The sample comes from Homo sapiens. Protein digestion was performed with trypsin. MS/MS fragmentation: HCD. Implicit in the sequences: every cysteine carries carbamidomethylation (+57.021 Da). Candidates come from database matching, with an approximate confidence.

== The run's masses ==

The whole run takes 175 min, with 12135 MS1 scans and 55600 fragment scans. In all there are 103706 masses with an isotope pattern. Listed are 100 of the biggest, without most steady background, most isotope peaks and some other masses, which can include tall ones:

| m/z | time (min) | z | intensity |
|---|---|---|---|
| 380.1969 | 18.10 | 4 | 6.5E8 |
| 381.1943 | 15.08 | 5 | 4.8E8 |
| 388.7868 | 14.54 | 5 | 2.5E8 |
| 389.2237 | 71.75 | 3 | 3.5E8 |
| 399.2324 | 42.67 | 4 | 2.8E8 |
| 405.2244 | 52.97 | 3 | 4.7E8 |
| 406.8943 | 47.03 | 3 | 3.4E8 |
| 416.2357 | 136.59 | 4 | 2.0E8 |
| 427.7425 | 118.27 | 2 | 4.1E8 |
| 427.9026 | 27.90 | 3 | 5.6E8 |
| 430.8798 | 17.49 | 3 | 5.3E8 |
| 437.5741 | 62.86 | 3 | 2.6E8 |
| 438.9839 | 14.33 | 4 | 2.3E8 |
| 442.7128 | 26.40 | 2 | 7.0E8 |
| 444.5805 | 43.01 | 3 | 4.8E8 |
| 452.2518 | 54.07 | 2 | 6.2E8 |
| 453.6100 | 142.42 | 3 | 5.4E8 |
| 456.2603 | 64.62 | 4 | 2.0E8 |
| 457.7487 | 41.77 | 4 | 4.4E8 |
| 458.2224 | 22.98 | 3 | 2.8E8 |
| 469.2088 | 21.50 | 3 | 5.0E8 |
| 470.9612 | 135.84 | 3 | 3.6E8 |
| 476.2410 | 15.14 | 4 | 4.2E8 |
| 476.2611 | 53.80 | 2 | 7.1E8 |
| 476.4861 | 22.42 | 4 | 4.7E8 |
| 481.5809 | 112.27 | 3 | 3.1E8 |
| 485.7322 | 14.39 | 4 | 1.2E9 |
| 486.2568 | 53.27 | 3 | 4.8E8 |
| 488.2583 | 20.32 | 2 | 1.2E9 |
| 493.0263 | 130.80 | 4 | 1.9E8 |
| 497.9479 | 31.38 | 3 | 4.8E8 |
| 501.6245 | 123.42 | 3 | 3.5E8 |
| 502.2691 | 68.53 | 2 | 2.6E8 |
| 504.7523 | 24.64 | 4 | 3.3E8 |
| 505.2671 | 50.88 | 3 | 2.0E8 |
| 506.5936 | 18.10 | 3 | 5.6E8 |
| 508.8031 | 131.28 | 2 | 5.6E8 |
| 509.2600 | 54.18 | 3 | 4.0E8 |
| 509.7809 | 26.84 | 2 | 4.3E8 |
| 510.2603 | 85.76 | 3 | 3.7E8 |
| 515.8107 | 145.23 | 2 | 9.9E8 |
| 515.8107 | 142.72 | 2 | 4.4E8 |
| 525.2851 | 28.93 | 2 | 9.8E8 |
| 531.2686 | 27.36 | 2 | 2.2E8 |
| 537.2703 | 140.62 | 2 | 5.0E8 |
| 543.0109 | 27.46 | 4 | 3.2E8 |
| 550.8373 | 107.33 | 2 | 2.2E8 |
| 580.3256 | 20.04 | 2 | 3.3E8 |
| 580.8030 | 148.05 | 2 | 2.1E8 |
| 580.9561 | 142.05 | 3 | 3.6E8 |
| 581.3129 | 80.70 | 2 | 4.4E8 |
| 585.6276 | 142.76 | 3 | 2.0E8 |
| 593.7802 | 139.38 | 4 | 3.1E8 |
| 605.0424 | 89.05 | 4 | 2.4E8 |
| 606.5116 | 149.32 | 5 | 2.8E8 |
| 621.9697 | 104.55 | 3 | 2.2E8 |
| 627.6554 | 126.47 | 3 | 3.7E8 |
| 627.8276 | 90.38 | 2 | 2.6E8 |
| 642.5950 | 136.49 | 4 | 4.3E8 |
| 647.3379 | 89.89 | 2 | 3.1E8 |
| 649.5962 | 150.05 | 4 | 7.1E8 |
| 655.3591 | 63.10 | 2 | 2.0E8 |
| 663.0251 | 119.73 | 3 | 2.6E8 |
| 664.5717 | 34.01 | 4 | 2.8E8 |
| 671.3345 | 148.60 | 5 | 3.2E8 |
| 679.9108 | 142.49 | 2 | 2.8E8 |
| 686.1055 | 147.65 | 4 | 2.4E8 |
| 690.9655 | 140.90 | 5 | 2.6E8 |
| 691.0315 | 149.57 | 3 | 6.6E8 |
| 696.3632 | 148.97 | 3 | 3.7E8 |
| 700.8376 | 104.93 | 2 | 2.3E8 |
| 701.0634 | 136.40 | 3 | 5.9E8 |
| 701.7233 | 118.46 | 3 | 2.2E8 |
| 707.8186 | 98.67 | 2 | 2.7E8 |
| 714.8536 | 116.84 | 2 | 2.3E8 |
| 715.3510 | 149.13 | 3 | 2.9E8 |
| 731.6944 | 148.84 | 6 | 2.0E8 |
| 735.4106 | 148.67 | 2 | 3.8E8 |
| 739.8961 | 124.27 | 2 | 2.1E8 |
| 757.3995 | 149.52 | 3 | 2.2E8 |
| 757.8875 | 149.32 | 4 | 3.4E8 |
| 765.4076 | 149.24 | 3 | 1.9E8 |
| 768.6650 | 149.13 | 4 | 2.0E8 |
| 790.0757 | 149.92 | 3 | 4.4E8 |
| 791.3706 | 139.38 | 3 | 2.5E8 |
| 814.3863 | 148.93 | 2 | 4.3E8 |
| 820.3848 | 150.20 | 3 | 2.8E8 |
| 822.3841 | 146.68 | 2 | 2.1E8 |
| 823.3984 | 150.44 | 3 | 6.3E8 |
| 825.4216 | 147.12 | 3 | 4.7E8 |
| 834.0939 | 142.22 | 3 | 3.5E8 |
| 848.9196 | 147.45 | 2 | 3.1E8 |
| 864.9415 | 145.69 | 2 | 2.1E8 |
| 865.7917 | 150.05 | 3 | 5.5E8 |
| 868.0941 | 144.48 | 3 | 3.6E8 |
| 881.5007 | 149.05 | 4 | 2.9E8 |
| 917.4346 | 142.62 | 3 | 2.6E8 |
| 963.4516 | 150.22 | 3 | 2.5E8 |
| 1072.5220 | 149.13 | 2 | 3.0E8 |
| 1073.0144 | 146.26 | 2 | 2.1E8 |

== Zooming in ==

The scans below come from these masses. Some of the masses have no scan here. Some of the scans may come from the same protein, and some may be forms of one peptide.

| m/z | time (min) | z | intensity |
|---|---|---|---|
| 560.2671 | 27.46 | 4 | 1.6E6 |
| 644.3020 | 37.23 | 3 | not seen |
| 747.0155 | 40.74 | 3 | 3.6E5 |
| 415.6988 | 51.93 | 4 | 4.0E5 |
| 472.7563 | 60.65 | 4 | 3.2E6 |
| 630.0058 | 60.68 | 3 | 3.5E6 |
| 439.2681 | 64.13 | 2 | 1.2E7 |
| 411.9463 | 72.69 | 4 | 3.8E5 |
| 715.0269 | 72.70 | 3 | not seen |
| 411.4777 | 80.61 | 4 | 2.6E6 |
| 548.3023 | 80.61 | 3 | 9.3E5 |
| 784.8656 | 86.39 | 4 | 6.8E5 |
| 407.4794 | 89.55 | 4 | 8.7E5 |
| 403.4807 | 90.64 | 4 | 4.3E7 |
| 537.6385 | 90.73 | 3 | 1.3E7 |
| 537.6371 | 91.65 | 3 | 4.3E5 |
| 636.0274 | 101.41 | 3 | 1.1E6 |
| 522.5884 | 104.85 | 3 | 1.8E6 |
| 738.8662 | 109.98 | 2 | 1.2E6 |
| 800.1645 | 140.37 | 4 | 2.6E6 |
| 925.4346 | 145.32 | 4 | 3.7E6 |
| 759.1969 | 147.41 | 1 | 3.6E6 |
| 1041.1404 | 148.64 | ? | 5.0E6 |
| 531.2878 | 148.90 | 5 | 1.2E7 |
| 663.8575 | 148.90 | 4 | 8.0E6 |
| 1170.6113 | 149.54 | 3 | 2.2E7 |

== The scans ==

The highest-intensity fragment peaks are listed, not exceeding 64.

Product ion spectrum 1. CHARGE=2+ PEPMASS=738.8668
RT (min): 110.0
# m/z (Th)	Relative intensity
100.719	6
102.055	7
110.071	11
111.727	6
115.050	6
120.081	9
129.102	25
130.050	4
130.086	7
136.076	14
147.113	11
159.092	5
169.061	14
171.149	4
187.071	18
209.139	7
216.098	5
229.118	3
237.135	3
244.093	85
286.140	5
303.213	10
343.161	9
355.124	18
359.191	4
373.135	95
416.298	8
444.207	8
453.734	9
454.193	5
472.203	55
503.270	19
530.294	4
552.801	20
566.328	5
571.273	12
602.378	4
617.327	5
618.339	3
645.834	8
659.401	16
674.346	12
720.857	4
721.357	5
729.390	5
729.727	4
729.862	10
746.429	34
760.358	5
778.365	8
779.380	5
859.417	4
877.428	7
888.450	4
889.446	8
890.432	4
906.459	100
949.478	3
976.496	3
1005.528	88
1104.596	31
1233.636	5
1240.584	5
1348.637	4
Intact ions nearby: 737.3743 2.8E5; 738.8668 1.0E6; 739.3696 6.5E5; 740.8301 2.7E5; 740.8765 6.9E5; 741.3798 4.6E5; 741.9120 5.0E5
Peak annotations: y1 +K at 147.113, y2 +R at 303.213, y3 +L at 416.298, y4 +W at 602.378, y5 +G at 659.401, y6 +S at 746.429, y7 +C at 906.459, y7++ at 453.734, y8 +V at 1005.528, y8++ at 503.270, y9 +V at 1104.596, y9++ at 552.801, y10 +E at 1233.636, y10++ at 617.327, y11++ +G at 645.834, y12++ +G at 674.346, b1 +(ac)-S at 130.050, b2 +G at 187.071, b3 +G at 244.093, b4 +E at 373.135, b5 +V at 472.203, b6 +V at 571.273, y1-H2O at 129.102, y1-NH3 at 130.086, y7-H2O at 888.450, b2-H2O at 169.061, b4-H2O at 355.124, b5-H2O at 454.193, a1 at 102.055, a3 at 216.098, a5 at 444.207, precursor-H2O++ at 729.862, GG internal at 115.050, EV internal at 229.118, GEV internal at 286.140, GGEV internal at 343.161, W immonium at 159.092
Sequences that fit:
  (ac)-SGGEVVCSGWLRK (confidence 99%)
From: GRB2-associated-binding protein 1 (GAB1, Q13480)

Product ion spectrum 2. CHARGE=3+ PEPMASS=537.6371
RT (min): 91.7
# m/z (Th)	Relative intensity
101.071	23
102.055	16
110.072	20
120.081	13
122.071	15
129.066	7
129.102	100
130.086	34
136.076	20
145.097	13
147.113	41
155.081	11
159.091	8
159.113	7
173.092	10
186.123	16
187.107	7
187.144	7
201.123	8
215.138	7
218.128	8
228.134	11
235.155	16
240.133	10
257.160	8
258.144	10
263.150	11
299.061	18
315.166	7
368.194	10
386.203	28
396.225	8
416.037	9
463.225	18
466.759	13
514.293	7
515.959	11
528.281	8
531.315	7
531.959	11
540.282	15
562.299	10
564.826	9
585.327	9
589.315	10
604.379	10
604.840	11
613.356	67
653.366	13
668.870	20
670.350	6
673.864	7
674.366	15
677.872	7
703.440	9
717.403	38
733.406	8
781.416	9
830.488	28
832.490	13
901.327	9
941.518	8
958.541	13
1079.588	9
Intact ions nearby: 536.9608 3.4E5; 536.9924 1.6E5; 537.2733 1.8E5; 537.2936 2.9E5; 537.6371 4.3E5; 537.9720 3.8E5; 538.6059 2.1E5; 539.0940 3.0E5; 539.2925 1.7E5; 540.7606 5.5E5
Peak annotations: y1 +K at 147.113, y4 +RVE at 531.315, y5 +W at 717.403, y6 +I at 830.488, y7 +Q at 958.541, y9++ +GL at 564.826, y10++ +P at 613.356, y11++ +E at 677.872, b2 +AG at 129.066, b3 +K at 257.160, b4 +E at 386.203, b6 +PG at 540.282, b7 +L at 653.366, b8 +Q at 781.416, y1-H2O at 129.102, y1-NH3 at 130.086, y2-H2O at 258.144, y4-NH3 at 514.293, y7-NH3 at 941.518, y10-NH3++ at 604.840, y11-H2O++ at 668.870, y12-NH3++ at 733.406, b3-NH3 at 240.133, b3-H2O++ at 120.081, b4-H2O at 368.194, a2 at 101.071, precursor-NH3+++ at 531.959, PG internal at 155.081, GK internal at 186.123, GKE internal at 315.166, PGLQ internal at 396.225, E immonium at 102.055, W immonium at 159.091
Sequences that fit:
  AGKEPGLQIWRVEK (confidence 99%)
From: Gelsolin (GSN, P06396)

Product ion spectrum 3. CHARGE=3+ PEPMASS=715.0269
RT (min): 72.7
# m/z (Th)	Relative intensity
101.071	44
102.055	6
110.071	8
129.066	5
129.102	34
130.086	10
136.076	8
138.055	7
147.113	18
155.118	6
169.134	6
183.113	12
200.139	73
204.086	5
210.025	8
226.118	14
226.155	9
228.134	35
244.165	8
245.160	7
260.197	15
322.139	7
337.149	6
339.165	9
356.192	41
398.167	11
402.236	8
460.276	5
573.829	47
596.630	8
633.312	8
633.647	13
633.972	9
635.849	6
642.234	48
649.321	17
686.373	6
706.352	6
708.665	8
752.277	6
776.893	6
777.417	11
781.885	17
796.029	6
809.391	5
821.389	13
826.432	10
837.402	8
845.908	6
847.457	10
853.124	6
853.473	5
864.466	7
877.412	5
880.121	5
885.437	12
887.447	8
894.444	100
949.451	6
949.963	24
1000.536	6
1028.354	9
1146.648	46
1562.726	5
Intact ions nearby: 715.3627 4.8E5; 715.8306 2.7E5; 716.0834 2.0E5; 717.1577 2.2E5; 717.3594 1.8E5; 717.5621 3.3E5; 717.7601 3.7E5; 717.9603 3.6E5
Peak annotations: y1 +K at 147.113, y2 +L at 260.197, y4 +AE at 460.276, y10 at 1146.648, y10++ at 573.829, y14++ at 781.885, y16++ +PQ at 894.444, y16+++ at 596.630, b2 +NL at 228.134, b3 +Q at 356.192, y1-H2O at 129.102, y1-NH3 at 130.086, y7-NH3 at 847.457, y15-NH3++ at 837.402, y16-H2O++ at 885.437, y17-NH3++ at 949.963, b3-NH3 at 339.165, a2 at 200.139, QP internal at 226.118, PQGD internal at 398.167, PQGDED internal at 642.234, Q immonium at 101.071, E immonium at 102.055
Sequences that fit:
  NLQPQGDEDPGKFKEAELK (confidence 99%)
From: TBC1 domain family member 9B (TBC1D9B, Q66K14)

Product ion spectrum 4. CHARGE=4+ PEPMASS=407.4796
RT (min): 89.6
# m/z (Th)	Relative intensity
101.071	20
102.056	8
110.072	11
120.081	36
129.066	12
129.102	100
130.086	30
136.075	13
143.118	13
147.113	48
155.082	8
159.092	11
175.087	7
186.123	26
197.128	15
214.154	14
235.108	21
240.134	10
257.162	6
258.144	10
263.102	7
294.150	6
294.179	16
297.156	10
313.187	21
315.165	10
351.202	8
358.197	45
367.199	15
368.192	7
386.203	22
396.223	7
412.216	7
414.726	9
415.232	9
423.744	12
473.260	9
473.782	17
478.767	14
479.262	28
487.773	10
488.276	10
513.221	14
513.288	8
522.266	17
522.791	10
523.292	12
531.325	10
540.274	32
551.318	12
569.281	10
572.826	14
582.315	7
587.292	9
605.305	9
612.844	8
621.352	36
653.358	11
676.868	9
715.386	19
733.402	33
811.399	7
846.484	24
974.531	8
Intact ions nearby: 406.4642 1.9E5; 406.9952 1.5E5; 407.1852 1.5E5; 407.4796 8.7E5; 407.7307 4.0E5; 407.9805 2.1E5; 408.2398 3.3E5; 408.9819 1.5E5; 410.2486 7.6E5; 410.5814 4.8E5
Against scan 2, this peptide measures about 16.00 Da heavier. The peaks in common include scan 2's b2, b3, b4, b6, b7, y1 and y4. Shifted by that mass, divided by the ion's charge: scan 2's y5 to 733.402, y6 to 846.484, y7 to 974.531, y9++ to 572.826, y10++ to 621.352.
Peak annotations: y1 +K at 147.113, y4 +RVE at 531.325, y5 +W(ox) at 733.402, y5++ at 367.199, y6 +I at 846.484, y6++ at 423.744, y7 +Q at 974.531, y7++ at 487.773, y9++ +GL at 572.826, y10++ +P at 621.352, b2 +AG at 129.066, b3 +K at 257.162, b4 +E at 386.203, b6 +PG at 540.274, b7 +L at 653.358, y1-H2O at 129.102, y1-NH3 at 130.086, y2-H2O at 258.144, y3-NH3 at 358.197, y5-H2O at 715.386, y6-NH3++ at 415.232, y7-H2O++ at 478.767, y7-NH3++ at 479.262, y10-NH3++ at 612.844, y11-H2O++ at 676.868, b3-NH3 at 240.134, b3-H2O++ at 120.081, b4-H2O at 368.192, b6-H2O at 522.266, a2 at 101.071, PG internal at 155.082, GK internal at 186.123, GKE-H2O internal at 297.156, GKE internal at 315.165, PGLQ internal at 396.223, GKEP internal at 412.216, W(ox)RVE internal at 587.292, E immonium at 102.056, W immonium at 159.092, y7++ M+1 at 488.276
Sequences that fit:
  AGKEPGLQIW(ox)RVEK (confidence 90%)
From: Gelsolin (GSN, P06396)

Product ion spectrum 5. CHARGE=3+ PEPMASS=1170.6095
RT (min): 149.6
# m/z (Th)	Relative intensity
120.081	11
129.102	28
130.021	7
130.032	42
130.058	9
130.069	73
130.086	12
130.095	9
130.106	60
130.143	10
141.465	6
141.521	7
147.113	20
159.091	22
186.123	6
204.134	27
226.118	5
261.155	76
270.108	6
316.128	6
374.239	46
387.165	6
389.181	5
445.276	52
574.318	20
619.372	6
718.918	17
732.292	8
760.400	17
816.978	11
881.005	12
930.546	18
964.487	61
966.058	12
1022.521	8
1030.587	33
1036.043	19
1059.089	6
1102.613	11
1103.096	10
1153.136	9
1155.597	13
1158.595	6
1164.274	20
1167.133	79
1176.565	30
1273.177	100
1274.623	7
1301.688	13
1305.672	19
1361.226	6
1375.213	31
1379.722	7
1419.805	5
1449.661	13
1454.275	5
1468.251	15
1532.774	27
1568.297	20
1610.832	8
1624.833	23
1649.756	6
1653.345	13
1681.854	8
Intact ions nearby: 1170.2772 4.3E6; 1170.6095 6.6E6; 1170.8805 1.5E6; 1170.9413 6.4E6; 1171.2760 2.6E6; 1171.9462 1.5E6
Peak annotations: y1 +K at 147.113, y2 +G at 204.134, y3 +G at 261.155, y4 +L at 374.239, y5 +A at 445.276, y6 +E at 574.318, y7 +W at 760.400, y9 +GF at 964.487, y11 +PD at 1176.565, y14 +GSE at 1449.661, b11++ at 619.372, b13++ +AQ at 718.918, b15++ +PV at 816.978, b16++ +Q at 881.005, b17++ +V at 930.546, b18++ +A at 966.058, b19++ +E at 1030.587, b20++ +G at 1059.089, b21++ +S at 1102.613, b22++ +E at 1167.133, b24++ +PD at 1273.177, b25++ +G at 1301.688, b26++ +F at 1375.213, b27++ +W at 1468.251, b28++ +E at 1532.774, b29++ +A at 1568.297, b30++ +L at 1624.833, b31++ +G at 1653.345, b32++ +G at 1681.854, y1-H2O at 129.102, y1-NH3 at 130.086, y2-H2O at 186.123, b13-NH3 at 1419.805, precursor-H2O+++ at 1164.274, QP internal at 226.118, PDG internal at 270.108, WE internal at 316.128, WEA internal at 387.165, F immonium at 120.081, W immonium at 159.091
Sequences that fit:
  TGAQELLRVLRAQPVQVAEGSEPDGFWEALGGK with an M+1 precursor (confidence 99%)
From: Gelsolin (GSN, P06396)

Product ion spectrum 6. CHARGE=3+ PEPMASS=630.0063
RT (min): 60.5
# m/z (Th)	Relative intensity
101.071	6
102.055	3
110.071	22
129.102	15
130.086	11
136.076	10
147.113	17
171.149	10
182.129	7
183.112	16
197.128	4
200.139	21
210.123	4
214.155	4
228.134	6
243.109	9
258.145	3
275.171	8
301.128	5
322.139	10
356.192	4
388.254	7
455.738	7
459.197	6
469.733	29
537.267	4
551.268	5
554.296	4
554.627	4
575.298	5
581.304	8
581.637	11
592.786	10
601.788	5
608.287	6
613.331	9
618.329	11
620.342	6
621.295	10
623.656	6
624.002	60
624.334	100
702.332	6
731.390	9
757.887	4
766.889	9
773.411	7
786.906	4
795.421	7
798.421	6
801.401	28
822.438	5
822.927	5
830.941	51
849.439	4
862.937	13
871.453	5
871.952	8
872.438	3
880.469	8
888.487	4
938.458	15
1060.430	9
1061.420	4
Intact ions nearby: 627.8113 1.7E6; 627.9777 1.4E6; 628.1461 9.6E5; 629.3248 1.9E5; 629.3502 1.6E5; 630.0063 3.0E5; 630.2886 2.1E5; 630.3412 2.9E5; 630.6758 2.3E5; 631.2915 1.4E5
Peak annotations: y1 +K at 147.113, y12++ at 731.390, y13++ +Q at 795.421, y14++ +A at 830.941, y14+++ at 554.296, y15++ +V at 880.469, b2 +QV at 228.134, b15++ at 871.453, y1-H2O at 129.102, y1-NH3 at 130.086, y2-H2O at 258.145, y13-NH3++ at 786.906, b2-H2O at 210.123, b14-NH3++ at 798.421, b15-NH3++ at 862.937, a1 at 101.071, a2 at 200.139, precursor-H2O+++ at 624.002, precursor-NH3+++ at 624.334, E immonium at 102.055, y14+++ M+1 at 554.627, b15++ M+1 at 871.952
Sequences that fit:
  QVAQQEAERARFVVEK (confidence 90%)
From: Prohibitin 1 (PHB1, P35232)

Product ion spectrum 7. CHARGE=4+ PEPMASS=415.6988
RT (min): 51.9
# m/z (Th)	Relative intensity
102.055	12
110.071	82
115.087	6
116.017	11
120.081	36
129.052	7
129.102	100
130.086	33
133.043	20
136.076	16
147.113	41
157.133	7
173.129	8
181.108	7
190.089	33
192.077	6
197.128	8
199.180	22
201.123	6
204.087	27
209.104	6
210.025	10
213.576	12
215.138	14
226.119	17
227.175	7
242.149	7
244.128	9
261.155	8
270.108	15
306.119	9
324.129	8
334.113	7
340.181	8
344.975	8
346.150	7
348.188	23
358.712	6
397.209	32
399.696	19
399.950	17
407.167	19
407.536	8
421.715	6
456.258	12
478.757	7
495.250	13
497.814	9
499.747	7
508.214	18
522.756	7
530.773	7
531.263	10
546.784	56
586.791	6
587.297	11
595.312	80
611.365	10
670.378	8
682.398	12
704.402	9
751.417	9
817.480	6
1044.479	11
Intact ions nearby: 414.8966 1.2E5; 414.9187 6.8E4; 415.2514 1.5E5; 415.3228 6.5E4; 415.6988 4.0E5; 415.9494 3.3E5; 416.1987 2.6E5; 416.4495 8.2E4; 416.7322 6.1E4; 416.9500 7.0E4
Peak annotations: y1 +K at 147.113, y2 +N at 261.155, y3 +S at 348.188, y4 +C at 508.214, y9++ at 546.784, y10++ +P at 595.312, y10+++ at 397.209, y1-H2O at 129.102, y1-NH3 at 130.086, y2-NH3 at 244.128, y10-NH3++ at 586.791, b3-CH4SO at 270.108, b4-CH4SO at 407.167, b6-H2O++ at 324.129, precursor-CH4SO++++ at 399.696, AH-CO internal at 181.108, AH internal at 209.104, PPRLF internal at 611.365, PPRLFA internal at 682.398, H immonium at 110.071, F immonium at 120.081, C(cam) immonium at 133.043, precursor-CH4SO++++ M+1 at 399.950
Sequences that fit:
  M(ox)DAHPPRLFACSNK (confidence 99%)
From: Gelsolin (GSN, P06396)

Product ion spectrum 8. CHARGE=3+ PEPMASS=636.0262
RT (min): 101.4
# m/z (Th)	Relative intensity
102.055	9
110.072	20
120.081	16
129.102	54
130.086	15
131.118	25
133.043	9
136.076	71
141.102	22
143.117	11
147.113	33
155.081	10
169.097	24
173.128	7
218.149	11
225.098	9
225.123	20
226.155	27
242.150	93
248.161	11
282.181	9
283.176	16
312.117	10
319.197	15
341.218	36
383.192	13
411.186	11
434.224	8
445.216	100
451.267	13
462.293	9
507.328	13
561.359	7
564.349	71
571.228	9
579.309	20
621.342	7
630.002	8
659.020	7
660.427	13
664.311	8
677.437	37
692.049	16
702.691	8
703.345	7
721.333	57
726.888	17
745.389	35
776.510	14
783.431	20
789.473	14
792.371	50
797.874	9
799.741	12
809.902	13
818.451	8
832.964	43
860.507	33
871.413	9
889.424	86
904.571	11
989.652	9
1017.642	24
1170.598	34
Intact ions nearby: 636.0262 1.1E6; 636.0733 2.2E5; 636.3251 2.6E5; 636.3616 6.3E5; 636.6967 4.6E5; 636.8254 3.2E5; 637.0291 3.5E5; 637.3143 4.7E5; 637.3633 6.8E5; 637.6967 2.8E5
Peak annotations: y1 +K at 147.113, y2 +A at 218.149, y3 +T at 319.197, y4 +D at 434.224, y6 +TE at 664.311, y7 +G at 721.333, y8 +A at 792.371, y9 +P at 889.424, y9++ at 445.216, y12 +PAL at 1170.598, y15++ +GPK at 726.888, y16++ +L at 783.431, y17++ +V at 832.964, b2 +LQ at 242.150, b3 +V at 341.218, b10 at 1017.642, y1-H2O at 129.102, y1-NH3 at 130.086, y9-H2O at 871.413, b2-NH3 at 225.123, a10 at 989.652, PA-CO internal at 141.102, GP internal at 155.081, PA internal at 169.097, PK internal at 226.155, PAL internal at 282.181, GPK internal at 283.176, PKPAL internal at 507.328, E immonium at 102.055
Sequences that fit:
  LQVLGPKPALPAGTEDTAK (confidence 99%)
From: Gelsolin (GSN, P06396)

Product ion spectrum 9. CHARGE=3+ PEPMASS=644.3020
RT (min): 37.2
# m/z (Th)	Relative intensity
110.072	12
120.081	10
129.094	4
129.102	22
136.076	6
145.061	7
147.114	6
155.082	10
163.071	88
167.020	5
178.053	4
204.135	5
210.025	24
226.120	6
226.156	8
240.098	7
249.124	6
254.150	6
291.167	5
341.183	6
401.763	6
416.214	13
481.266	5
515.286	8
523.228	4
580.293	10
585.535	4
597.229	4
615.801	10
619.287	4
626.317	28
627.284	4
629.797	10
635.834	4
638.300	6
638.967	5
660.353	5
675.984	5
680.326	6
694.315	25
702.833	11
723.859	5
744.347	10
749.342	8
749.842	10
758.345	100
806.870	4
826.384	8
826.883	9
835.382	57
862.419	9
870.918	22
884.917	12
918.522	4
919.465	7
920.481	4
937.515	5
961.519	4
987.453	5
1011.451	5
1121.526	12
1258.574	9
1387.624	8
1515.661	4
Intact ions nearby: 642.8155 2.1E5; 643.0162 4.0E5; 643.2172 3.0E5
Peak annotations: y2 +SG at 163.071, y5 +PGV at 416.214, b5 at 660.353, b8 +STA at 919.465, b10 +SD at 1121.526, b11 +H at 1258.574, b11++ at 629.797, b12 +E at 1387.624, b12++ at 694.315, b13++ +Q at 758.345, b14++ +P at 806.870, b15++ +G at 835.382, b16++ +V at 884.917, y2-H2O at 145.061, b13-H2O++ at 749.342, b15-H2O++ at 826.384, precursor-H2O+++ at 638.300, PG internal at 155.082, QP internal at 226.120, PGV internal at 254.150, PGVS internal at 341.183, H immonium at 110.072, F immonium at 120.081, b13-H2O++ M+1 at 749.842, b15-H2O++ M+1 at 826.883
Sequences that fit:
  VERQFSTASDHEQPGVSG (confidence 99%)
From: TBC1 domain family member 9B (TBC1D9B, Q66K14)

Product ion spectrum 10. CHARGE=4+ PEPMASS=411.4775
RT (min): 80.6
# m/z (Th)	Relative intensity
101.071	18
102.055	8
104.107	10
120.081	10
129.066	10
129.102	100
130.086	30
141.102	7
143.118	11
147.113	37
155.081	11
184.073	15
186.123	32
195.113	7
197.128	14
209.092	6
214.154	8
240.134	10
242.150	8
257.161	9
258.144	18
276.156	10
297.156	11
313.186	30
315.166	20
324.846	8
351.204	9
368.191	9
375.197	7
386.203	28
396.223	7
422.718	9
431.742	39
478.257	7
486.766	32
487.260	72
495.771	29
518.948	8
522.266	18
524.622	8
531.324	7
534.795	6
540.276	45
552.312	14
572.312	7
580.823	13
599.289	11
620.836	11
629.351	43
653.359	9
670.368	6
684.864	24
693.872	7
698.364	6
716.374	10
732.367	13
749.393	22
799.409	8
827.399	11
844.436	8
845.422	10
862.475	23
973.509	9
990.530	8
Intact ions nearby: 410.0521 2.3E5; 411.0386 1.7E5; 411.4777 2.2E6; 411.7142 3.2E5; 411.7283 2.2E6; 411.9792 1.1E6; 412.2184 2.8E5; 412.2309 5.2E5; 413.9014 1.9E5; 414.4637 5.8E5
Compared with scan 2, the neutral mass is about 31.99 Da heavier. Shared peaks include scan 2's b2, b3, b4, b6, b7, y1 and y4. Moved by the same mass, divided by the ion's charge: scan 2's y5 to 749.393, y6 to 862.475, y7 to 990.530, y9++ to 580.823, y10++ to 629.351.
Peak annotations: y1 +K at 147.113, y2 +E at 276.156, y4 +RV at 531.324, y5 +W(diox) at 749.393, y5++ at 375.197, y6 +I at 862.475, y6++ at 431.742, y7 +Q at 990.530, y7++ at 495.771, y8++ +L at 552.312, y9++ +G at 580.823, y10++ +P at 629.351, y11++ +E at 693.872, y13+++ +GK at 524.622, b2 +AG at 129.066, b3 +K at 257.161, b4 +E at 386.203, b6 +PG at 540.276, b7 +L at 653.359, y1-H2O at 129.102, y1-NH3 at 130.086, y2-H2O at 258.144, y5-NH3 at 732.367, y7-NH3 at 973.509, y7-H2O++ at 486.766, y7-NH3++ at 487.260, y9-NH3++ at 572.312, y10-NH3++ at 620.836, y11-H2O++ at 684.864, b3-NH3 at 240.134, b3-H2O++ at 120.081, b4-H2O at 368.191, b6-H2O at 522.266, a2 at 101.071, PG internal at 155.081, GK internal at 186.123, LQ-CO internal at 214.154, LQ internal at 242.150, GKE-H2O internal at 297.156, GKE internal at 315.166, PGLQ internal at 396.223, E immonium at 102.055
Sequences that fit:
  AGKEPGLQIW(diox)RVEK (confidence 90%)
From: Gelsolin (GSN, P06396)

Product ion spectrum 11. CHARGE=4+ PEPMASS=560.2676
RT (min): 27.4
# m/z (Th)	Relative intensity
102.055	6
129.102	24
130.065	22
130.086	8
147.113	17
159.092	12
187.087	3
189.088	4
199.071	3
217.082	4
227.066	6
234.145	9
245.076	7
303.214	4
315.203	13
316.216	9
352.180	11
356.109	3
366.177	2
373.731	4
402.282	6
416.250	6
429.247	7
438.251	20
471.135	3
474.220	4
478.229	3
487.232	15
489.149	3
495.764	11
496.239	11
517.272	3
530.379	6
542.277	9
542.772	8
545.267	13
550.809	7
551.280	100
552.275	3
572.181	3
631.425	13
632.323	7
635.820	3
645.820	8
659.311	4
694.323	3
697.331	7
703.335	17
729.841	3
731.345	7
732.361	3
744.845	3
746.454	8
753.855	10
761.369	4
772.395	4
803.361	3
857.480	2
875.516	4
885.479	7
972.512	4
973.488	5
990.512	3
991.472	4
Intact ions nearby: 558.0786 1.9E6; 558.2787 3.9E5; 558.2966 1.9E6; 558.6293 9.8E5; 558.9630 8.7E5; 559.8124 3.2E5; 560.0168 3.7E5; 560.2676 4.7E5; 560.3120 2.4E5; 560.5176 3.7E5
Peak annotations: y1 +K at 147.113, y3 +PA at 315.203, y4 +T at 416.250, y6 +SE at 632.323, y7 +E at 761.369, y12++ at 645.820, y13++ +D at 703.335, y14++ +T at 753.855, b2 +ST at 189.088, b5 +REA at 545.267, b6 +W at 731.345, b6++ at 366.177, b8++ +TD at 474.220, b14++ at 803.361, y1-H2O at 129.102, y1-NH3 at 130.086, y13-H2O++ at 694.323, y14-H2O++ at 744.845, b13-H2O++ at 729.841, a5 at 517.272, E immonium at 102.055, W immonium at 159.092
Sequences that fit:
  STREAWTDGRQSTESETPAK with an M+1 precursor (confidence 99%)
From: GRB2-associated-binding protein 1 (GAB1, Q13480)

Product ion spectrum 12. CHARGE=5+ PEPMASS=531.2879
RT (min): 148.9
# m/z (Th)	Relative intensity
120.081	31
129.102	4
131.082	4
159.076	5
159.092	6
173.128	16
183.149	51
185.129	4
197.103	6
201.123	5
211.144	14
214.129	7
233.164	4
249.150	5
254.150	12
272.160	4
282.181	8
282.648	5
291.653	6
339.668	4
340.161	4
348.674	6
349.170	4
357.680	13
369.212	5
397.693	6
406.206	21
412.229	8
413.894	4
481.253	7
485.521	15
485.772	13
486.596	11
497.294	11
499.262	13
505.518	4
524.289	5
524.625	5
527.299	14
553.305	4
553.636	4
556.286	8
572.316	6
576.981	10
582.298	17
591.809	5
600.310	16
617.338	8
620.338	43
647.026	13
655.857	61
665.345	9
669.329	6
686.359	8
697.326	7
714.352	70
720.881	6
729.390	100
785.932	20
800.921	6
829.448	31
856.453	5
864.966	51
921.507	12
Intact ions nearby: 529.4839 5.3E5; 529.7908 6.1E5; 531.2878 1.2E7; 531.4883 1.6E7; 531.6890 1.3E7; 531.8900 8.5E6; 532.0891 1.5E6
Peak annotations: y4 at 497.294, y4++ at 249.150, y9++ at 527.299, y10++ +W at 620.338, y10+++ at 413.894, y11++ +A at 655.857, y12++ +F at 729.390, y12+++ at 486.596, y13++ +I at 785.932, y13+++ at 524.289, y14++ +S at 829.448, y14+++ at 553.305, y15++ +A at 864.966, y15+++ at 576.981, y16++ +I at 921.507, y17+++ +P at 647.026, b2 +GR at 214.129, b4 +PT at 412.229, b5 +S at 499.262, b6 +T at 600.310, b7 +N at 714.352, b7++ at 357.680, b8++ +P at 406.206, y1-H2O at 129.102, y12-NH3++ at 720.881, y15-NH3++ at 856.453, b2-NH3 at 197.103, b5-H2O at 481.253, b6-H2O at 582.298, b6-H2O++ at 291.653, b7-NH3 at 697.326, b7-H2O++ at 348.674, b7-NH3++ at 349.170, b8-NH3++ at 397.693, a6 at 572.316, a7 at 686.359, AS-CO internal at 131.082, AS internal at 159.076, SI-CO internal at 173.128, PI-CO internal at 183.149, IA internal at 185.129, SI internal at 201.123, PI internal at 211.144, IAS-H2O internal at 254.150, IAS internal at 272.160, PIA internal at 282.181, PIAS internal at 369.212, F immonium at 120.081, W immonium at 159.092, y13+++ M+1 at 524.625, y14+++ M+1 at 553.636
Sequences that fit:
  GRPTSTNPIASIFAWTRGLEHRGK (confidence 99%)
From: Isocitrate dehydrogenase [NADP], mitochondrial (IDH2, P48735)

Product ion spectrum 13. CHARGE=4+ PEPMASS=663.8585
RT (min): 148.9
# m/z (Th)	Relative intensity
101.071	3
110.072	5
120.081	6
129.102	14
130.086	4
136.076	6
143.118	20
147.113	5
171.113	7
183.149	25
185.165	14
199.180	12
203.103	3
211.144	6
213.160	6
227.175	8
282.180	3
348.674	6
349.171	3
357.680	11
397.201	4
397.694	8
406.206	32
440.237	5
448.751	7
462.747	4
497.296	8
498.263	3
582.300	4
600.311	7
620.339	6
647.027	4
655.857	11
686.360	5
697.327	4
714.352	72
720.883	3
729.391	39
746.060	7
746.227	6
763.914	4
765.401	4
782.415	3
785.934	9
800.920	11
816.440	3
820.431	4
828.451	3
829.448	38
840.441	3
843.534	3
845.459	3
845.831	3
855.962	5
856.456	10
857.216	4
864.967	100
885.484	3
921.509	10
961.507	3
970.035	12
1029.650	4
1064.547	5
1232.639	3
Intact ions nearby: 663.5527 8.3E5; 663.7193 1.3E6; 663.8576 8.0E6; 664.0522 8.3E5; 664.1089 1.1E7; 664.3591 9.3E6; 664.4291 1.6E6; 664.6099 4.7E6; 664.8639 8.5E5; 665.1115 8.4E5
The same neutral mass as scan 12, in a different charge state and at about the same time. Recurring here: scan 12's y10++, y11++, y12++, y13++, y14++, y15++, y16++ and y17+++.
Peak annotations: y1 +K at 147.113, y4 +HRG at 497.296, y10++ at 620.339, y11++ +A at 655.857, y12++ +F at 729.391, y13++ +I at 785.934, y14++ +S at 829.448, y15++ +A at 864.967, y16++ +I at 921.509, y17++ +P at 970.035, y17+++ at 647.027, b6 at 600.311, b7 +N at 714.352, b7++ at 357.680, b8++ +P at 406.206, b9++ +I at 462.747, b10++ +A at 498.263, y1-H2O at 129.102, y1-NH3 at 130.086, y12-NH3++ at 720.883, y15-H2O++ at 855.962, y15-NH3++ at 856.456, b6-H2O at 582.300, b7-NH3 at 697.327, b7-H2O++ at 348.674, b8-H2O++ at 397.201, b8-NH3++ at 397.694, b11-H2O at 1064.547, a7 at 686.360, GL-CO internal at 143.118, GL internal at 171.113, PI-CO internal at 183.149, PI internal at 211.144, PIA internal at 282.180, H immonium at 110.072, F immonium at 120.081
Sequences that fit:
  GRPTSTNPIASIFAWTRGLEHRGK (confidence 90%)
From: Isocitrate dehydrogenase [NADP], mitochondrial (IDH2, P48735)

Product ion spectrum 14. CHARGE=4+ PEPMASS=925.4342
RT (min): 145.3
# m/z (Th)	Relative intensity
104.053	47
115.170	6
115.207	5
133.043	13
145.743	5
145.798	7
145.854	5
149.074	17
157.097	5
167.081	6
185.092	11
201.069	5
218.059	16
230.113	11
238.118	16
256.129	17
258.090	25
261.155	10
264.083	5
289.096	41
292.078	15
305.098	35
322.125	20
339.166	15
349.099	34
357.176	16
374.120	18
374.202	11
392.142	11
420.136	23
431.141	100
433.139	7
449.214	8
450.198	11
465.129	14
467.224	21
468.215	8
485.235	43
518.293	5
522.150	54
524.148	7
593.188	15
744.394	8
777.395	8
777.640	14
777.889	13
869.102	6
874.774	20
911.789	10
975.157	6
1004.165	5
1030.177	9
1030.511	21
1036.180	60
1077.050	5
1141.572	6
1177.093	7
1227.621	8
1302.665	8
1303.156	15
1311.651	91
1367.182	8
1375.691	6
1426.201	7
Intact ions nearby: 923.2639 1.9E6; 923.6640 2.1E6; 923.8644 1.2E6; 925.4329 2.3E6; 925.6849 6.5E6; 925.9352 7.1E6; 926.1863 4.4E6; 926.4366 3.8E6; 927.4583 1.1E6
Peak annotations: y2 +NK at 261.155, y4 +KE at 518.293, y12++ at 744.394, y18++ at 1077.050, y19++ +E at 1141.572, y20++ +A at 1177.093, y21++ +T at 1227.621, y23++ +PA at 1311.651, y23+++ at 874.774, y24++ +Q at 1375.691, y25++ +T at 1426.201, y28+++ +PSA at 1036.180, b2 +(ac)-MM at 305.098, b3 +C at 465.129, b4 +G at 522.150, b5 +A at 593.188, y23-H2O++ at 1302.665, y23-NH3++ at 1303.156, y24-NH3++ at 1367.182, APS-H2O internal at 238.118, APS internal at 256.129, CGA internal at 289.096, MCG internal at 349.099, PSAT internal at 357.176, MCGA internal at 420.136, PSATQ internal at 485.235, M immonium at 104.053, C(cam) immonium at 133.043
Sequences that fit:
  (ac)-MMCGAPSATQPATAETQHIADQVRSQLEEKENK (confidence 90%)
From: Cystatin-B (CSTB, P04080)

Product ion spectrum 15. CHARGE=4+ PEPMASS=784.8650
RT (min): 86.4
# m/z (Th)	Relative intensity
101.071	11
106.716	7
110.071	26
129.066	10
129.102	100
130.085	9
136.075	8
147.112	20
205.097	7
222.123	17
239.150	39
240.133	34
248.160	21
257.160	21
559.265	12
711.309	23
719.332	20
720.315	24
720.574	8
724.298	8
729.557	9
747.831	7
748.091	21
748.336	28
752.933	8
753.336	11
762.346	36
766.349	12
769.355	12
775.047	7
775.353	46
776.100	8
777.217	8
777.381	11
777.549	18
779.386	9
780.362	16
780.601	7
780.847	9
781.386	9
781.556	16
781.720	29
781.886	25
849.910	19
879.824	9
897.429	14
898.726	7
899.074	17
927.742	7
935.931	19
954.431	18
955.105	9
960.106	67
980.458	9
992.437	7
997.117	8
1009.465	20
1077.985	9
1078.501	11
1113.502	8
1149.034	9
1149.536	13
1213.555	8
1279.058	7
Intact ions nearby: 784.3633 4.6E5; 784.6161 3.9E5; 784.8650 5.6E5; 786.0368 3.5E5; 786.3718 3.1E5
Peak annotations: y1 +K at 147.112, y2 +T at 248.160, y7 at 897.429, y14++ at 849.910, y16++ +GD at 935.931, y17++ +F at 1009.465, y18++ +H at 1077.985, y19++ +A at 1113.502, y20++ +A at 1149.034, y20+++ at 766.349, y21++ +E at 1213.555, y22++ +M at 1279.058, y23+++ +H at 898.726, y24+++ +S at 927.742, y25+++ +P at 960.106, b2 +KQ at 257.160, b9 at 980.458, b10++ +H at 559.265, b14++ at 775.353, y1-H2O at 129.102, y1-NH3 at 130.085, b2-H2O at 239.150, b2-NH3 at 240.133, FG internal at 205.097, Q immonium at 101.071, H immonium at 110.071, Y immonium at 136.075, y20++ M+1 at 1149.536
Sequences that fit:
  KQPSHMEAAHFGDLGRSCLDYQTQETK with an M+2 precursor (confidence 99%)
From: A-kinase anchor protein 10, mitochondrial (AKAP10, O43572)

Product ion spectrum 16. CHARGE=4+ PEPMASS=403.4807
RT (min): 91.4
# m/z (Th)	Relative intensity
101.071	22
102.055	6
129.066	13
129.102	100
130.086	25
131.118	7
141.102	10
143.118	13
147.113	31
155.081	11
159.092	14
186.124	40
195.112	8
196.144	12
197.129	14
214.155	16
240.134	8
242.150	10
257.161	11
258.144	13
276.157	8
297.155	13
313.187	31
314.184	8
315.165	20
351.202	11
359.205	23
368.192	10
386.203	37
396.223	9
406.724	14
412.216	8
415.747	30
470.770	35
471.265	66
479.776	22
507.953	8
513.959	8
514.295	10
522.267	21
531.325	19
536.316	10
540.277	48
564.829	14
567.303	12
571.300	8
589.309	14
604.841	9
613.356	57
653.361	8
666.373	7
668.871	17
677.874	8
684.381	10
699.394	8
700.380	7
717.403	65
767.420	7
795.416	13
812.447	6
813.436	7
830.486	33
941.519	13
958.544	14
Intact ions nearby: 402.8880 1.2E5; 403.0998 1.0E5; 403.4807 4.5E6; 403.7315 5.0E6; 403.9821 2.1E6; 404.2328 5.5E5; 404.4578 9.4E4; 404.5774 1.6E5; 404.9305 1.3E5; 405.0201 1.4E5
Same neutral mass as scan 2, at another charge and at about the same time. The peaks in common include that scan's y1, y4, y5, y6, y7, y9++, y10++ and y11++.
Peak annotations: y1 +K at 147.113, y2 +E at 276.157, y4 +RV at 531.325, y5 +W at 717.403, y5++ at 359.205, y6 +I at 830.486, y6++ at 415.747, y7 +Q at 958.544, y7++ at 479.776, y8++ +L at 536.316, y9++ +G at 564.829, y10++ +P at 613.356, y11++ +E at 677.874, y13+++ +GK at 513.959, b2 +AG at 129.066, b3 +K at 257.161, b4 +E at 386.203, b6 +PG at 540.277, b7 +L at 653.361, y1-H2O at 129.102, y1-NH3 at 130.086, y2-H2O at 258.144, y4-NH3 at 514.295, y5-H2O at 699.394, y5-NH3 at 700.380, y7-NH3 at 941.519, y7-H2O++ at 470.770, y7-NH3++ at 471.265, y10-NH3++ at 604.841, y11-H2O++ at 668.871, b3-NH3 at 240.134, b4-H2O at 368.192, b6-H2O at 522.267, a2 at 101.071, PG internal at 155.081, GK internal at 186.124, LQ-CO internal at 214.155, LQ internal at 242.150, GKE-H2O internal at 297.155, GKE internal at 315.165, PGLQ internal at 396.223, GKEP internal at 412.216, WRVE internal at 571.300, E immonium at 102.055, W immonium at 159.092
Sequences that fit:
  AGKEPGLQIWRVEK (confidence 99%)
From: Gelsolin (GSN, P06396)

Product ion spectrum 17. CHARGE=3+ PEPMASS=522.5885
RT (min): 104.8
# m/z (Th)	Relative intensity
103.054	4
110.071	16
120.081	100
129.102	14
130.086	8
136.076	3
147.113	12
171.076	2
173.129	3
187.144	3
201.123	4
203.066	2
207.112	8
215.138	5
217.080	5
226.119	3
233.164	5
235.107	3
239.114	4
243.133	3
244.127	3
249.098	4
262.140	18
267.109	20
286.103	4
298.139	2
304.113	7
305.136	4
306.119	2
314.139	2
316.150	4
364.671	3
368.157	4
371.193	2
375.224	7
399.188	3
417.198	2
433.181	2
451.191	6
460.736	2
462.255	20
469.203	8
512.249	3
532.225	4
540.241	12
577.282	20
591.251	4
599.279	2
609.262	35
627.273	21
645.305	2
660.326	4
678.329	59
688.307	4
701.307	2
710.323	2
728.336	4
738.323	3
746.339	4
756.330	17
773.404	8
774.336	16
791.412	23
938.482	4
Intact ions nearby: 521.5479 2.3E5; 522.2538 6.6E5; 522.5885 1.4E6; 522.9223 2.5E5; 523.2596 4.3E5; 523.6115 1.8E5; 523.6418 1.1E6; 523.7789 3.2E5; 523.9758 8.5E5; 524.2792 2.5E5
Peak annotations: y1 +K at 147.113, y2 +D at 262.140, y3 +L at 375.224, y4 +S at 462.255, y5 +D at 577.282, y6 +T at 678.329, y7 +L at 791.412, y8 +F at 938.482, b2 +HE at 267.109, b3 +T at 368.157, b4 +T at 469.203, b4++ at 235.107, b5 +A at 540.241, b6 +S at 627.273, b6++ at 314.139, b7 +F at 774.336, y1-H2O at 129.102, y1-NH3 at 130.086, y2-H2O at 244.127, y6-H2O at 660.326, y7-H2O at 773.404, y8-H2O++ at 460.736, b2-H2O at 249.098, b4-H2O at 451.191, b6-H2O at 609.262, b6-H2O++ at 305.136, b7-H2O at 756.330, a2 at 239.114, a5 at 512.249, a6 at 599.279, SL-CO internal at 173.129, LT-CO internal at 187.144, SL internal at 201.123, DS internal at 203.066, LT internal at 215.138, TD internal at 217.080, TDS-H2O internal at 286.103, DSL-H2O internal at 298.139, TDS internal at 304.113, DSL internal at 316.150, LTDS internal at 417.198, H immonium at 110.071, F immonium at 120.081
Sequences that fit:
  HETTASFLTDSLDK with an M+1 precursor (confidence 99%)
From: A-kinase anchor protein 10, mitochondrial (AKAP10, O43572)

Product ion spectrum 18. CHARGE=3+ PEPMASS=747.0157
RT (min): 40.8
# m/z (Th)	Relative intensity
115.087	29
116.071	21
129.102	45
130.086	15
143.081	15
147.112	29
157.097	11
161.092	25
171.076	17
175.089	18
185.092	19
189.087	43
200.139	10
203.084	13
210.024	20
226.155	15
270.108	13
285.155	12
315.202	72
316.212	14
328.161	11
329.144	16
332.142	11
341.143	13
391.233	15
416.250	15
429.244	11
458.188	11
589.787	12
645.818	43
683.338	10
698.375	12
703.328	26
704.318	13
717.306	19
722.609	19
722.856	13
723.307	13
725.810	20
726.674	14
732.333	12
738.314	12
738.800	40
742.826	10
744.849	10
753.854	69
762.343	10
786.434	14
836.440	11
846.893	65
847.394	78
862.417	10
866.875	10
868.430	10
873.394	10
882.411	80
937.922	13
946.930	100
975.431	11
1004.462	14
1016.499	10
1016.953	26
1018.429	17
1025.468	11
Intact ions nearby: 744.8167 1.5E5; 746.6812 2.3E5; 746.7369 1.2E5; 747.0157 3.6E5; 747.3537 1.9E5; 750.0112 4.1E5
Peak annotations: y1 +K at 147.112, y3 +PA at 315.202, y4 +T at 416.250, y8 at 862.417, y12++ at 645.818, y13++ +D at 703.328, y14++ +T at 753.854, y16++ +AW at 882.411, y17++ +E at 946.930, b2 +ST at 189.087, b15++ at 846.893, y1-H2O at 129.102, y1-NH3 at 130.086, y2-H2O at 200.139, y14-H2O++ at 744.849, y16-H2O++ at 873.394, y17-H2O++ at 937.922, b2-H2O at 171.076, b3-NH3 at 328.161, a2 at 161.092, b15++ M+1 at 847.394
Sequences that fit:
  STREAWTDGRQSTESETPAK with an M+2 precursor (confidence 90%)
From: GRB2-associated-binding protein 1 (GAB1, Q13480)

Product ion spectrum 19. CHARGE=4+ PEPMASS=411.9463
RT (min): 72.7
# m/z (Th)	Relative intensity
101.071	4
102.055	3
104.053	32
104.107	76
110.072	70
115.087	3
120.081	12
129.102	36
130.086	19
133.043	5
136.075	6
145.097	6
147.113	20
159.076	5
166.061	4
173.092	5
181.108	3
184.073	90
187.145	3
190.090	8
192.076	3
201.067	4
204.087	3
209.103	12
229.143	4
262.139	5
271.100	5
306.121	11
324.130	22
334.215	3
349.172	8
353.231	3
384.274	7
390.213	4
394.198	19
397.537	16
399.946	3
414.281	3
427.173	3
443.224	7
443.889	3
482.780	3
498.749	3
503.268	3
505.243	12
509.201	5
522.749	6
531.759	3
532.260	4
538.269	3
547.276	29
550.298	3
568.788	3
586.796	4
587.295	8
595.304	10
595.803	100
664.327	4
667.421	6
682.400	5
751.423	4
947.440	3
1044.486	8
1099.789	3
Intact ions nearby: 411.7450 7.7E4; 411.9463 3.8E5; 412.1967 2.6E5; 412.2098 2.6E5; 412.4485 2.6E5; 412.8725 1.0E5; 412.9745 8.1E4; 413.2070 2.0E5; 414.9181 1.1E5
Peak annotations: y1 +K at 147.113, y2 +N(deam) at 262.139, y3 +S at 349.172, y4 +C at 509.201, y8++ at 498.749, y9++ +P at 547.276, y10++ +P at 595.803, y10+++ at 397.537, y11++ +H at 664.327, y11+++ at 443.224, y13+++ +DA at 505.243, b10++ at 568.788, y1-H2O at 129.102, y1-NH3 at 130.086, y9-H2O++ at 538.269, y10-H2O++ at 586.796, y10-NH3++ at 587.295, AH-CO internal at 181.108, AH internal at 209.103, DAH internal at 324.130, PPRLFA internal at 682.400, M immonium at 104.053, H immonium at 110.072, F immonium at 120.081, C(cam) immonium at 133.043
Sequences that fit:
  MDAHPPRLFACSN(deam)K (confidence 99%)
From: Gelsolin (GSN, P06396)

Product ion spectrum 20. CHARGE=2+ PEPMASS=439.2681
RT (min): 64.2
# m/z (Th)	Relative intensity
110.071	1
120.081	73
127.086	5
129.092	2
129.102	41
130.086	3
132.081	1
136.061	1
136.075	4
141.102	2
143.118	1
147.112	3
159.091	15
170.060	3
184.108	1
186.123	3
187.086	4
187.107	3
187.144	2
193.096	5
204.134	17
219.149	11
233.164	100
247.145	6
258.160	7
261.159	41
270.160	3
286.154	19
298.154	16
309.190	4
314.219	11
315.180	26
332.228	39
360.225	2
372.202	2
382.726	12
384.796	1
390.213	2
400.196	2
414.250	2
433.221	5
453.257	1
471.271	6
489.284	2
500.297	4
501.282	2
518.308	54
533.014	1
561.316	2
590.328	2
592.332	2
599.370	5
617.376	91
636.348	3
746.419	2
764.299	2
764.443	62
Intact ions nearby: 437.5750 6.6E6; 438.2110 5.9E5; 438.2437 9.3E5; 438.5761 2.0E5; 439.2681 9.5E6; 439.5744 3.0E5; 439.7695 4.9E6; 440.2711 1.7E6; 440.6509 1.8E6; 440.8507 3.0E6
Peak annotations: y1 +K at 147.112, y2 +G at 204.134, y3 +K at 332.228, y4 +W at 518.308, y5 +V at 617.376, y5++ at 309.190, y6 +F at 764.443, y6++ at 382.726, b2 +IF at 261.159, b3 +V at 360.225, y1-H2O at 129.102, y1-NH3 at 130.086, y2-H2O at 186.123, y2-NH3 at 187.107, y3-H2O at 314.219, y4-H2O at 500.297, y4-NH3 at 501.282, a2 at 233.164, FV-CO internal at 219.149, FV internal at 247.145, VW-CO internal at 258.160, VW internal at 286.154, WK internal at 315.180, WKG internal at 372.202, VWK internal at 414.250, FVW internal at 433.221, VWKG internal at 471.271, FVWK internal at 561.316, F immonium at 120.081, W immonium at 159.091
Sequences that fit:
  IFVWKGK (confidence 99%)
From: Gelsolin (GSN, P06396) (or a close relative)

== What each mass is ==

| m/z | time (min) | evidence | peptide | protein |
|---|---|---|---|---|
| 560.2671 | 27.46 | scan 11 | STREAWTDGRQSTESETPAK with an M+1 precursor | GAB1 |
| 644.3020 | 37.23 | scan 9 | VERQFSTASDHEQPGVSG | TBC1D9B |
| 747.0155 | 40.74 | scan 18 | STREAWTDGRQSTESETPAK with an M+2 precursor | GAB1 |
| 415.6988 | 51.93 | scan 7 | M(ox)DAHPPRLFACSNK | GSN |
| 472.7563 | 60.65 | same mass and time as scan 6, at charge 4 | QVAQQEAERARFVVEK | PHB1 |
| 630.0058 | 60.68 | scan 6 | QVAQQEAERARFVVEK | PHB1 |
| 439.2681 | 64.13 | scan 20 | IFVWKGK | GSN (or a close relative) |
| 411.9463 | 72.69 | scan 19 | MDAHPPRLFACSN(deam)K | GSN |
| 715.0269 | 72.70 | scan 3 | NLQPQGDEDPGKFKEAELK | TBC1D9B |
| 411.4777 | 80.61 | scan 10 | AGKEPGLQIW(diox)RVEK | GSN |
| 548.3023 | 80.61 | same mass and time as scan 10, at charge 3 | AGKEPGLQIW(diox)RVEK | GSN |
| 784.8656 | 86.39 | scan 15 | KQPSHMEAAHFGDLGRSCLDYQTQETK with an M+2 precursor | AKAP10 |
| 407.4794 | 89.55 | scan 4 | AGKEPGLQIW(ox)RVEK | GSN |
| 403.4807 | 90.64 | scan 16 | AGKEPGLQIWRVEK | GSN |
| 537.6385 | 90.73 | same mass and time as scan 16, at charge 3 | AGKEPGLQIWRVEK | GSN |
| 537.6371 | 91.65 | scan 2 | AGKEPGLQIWRVEK | GSN |
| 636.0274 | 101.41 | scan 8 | LQVLGPKPALPAGTEDTAK | GSN |
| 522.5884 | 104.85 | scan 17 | HETTASFLTDSLDK with an M+1 precursor | AKAP10 |
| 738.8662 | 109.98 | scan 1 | (ac)-SGGEVVCSGWLRK | GAB1 |
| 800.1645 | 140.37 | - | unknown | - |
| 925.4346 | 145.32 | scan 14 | (ac)-MMCGAPSATQPATAETQHIADQVRSQLEEKENK | CSTB |
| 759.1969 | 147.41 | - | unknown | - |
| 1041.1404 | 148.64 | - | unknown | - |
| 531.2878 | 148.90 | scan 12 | GRPTSTNPIASIFAWTRGLEHRGK | IDH2 |
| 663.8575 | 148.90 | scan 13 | GRPTSTNPIASIFAWTRGLEHRGK | IDH2 |
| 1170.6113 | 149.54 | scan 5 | TGAQELLRVLRAQPVQVAEGSEPDGFWEALGGK with an M+1 precursor | GSN |

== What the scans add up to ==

- Scans 1, 11 and 18: 2 peptides of GRB2-associated-binding protein 1 (GAB1, Q13480). These scans cover residues 2-14 and 672-691 of its 694 residues.
- Scans 2, 4, 5, 7, 8, 10, 16, 19 and 20: 5 peptides of Gelsolin (GSN, P06396). These scans cover residues 62-75, 271-289, 342-348, 616-648 and 662-675 of its 782 residues. 1 of the peptides could also come from a close relative.
- Scans 3 and 9: 2 peptides of TBC1 domain family member 9B (TBC1D9B, Q66K14). These scans cover residues 125-143 and 1233-1250 of its 1250 residues.
- Scans 15 and 17: 2 peptides of A-kinase anchor protein 10, mitochondrial (AKAP10, O43572). These scans cover residues 93-119 and 192-205 of its 662 residues.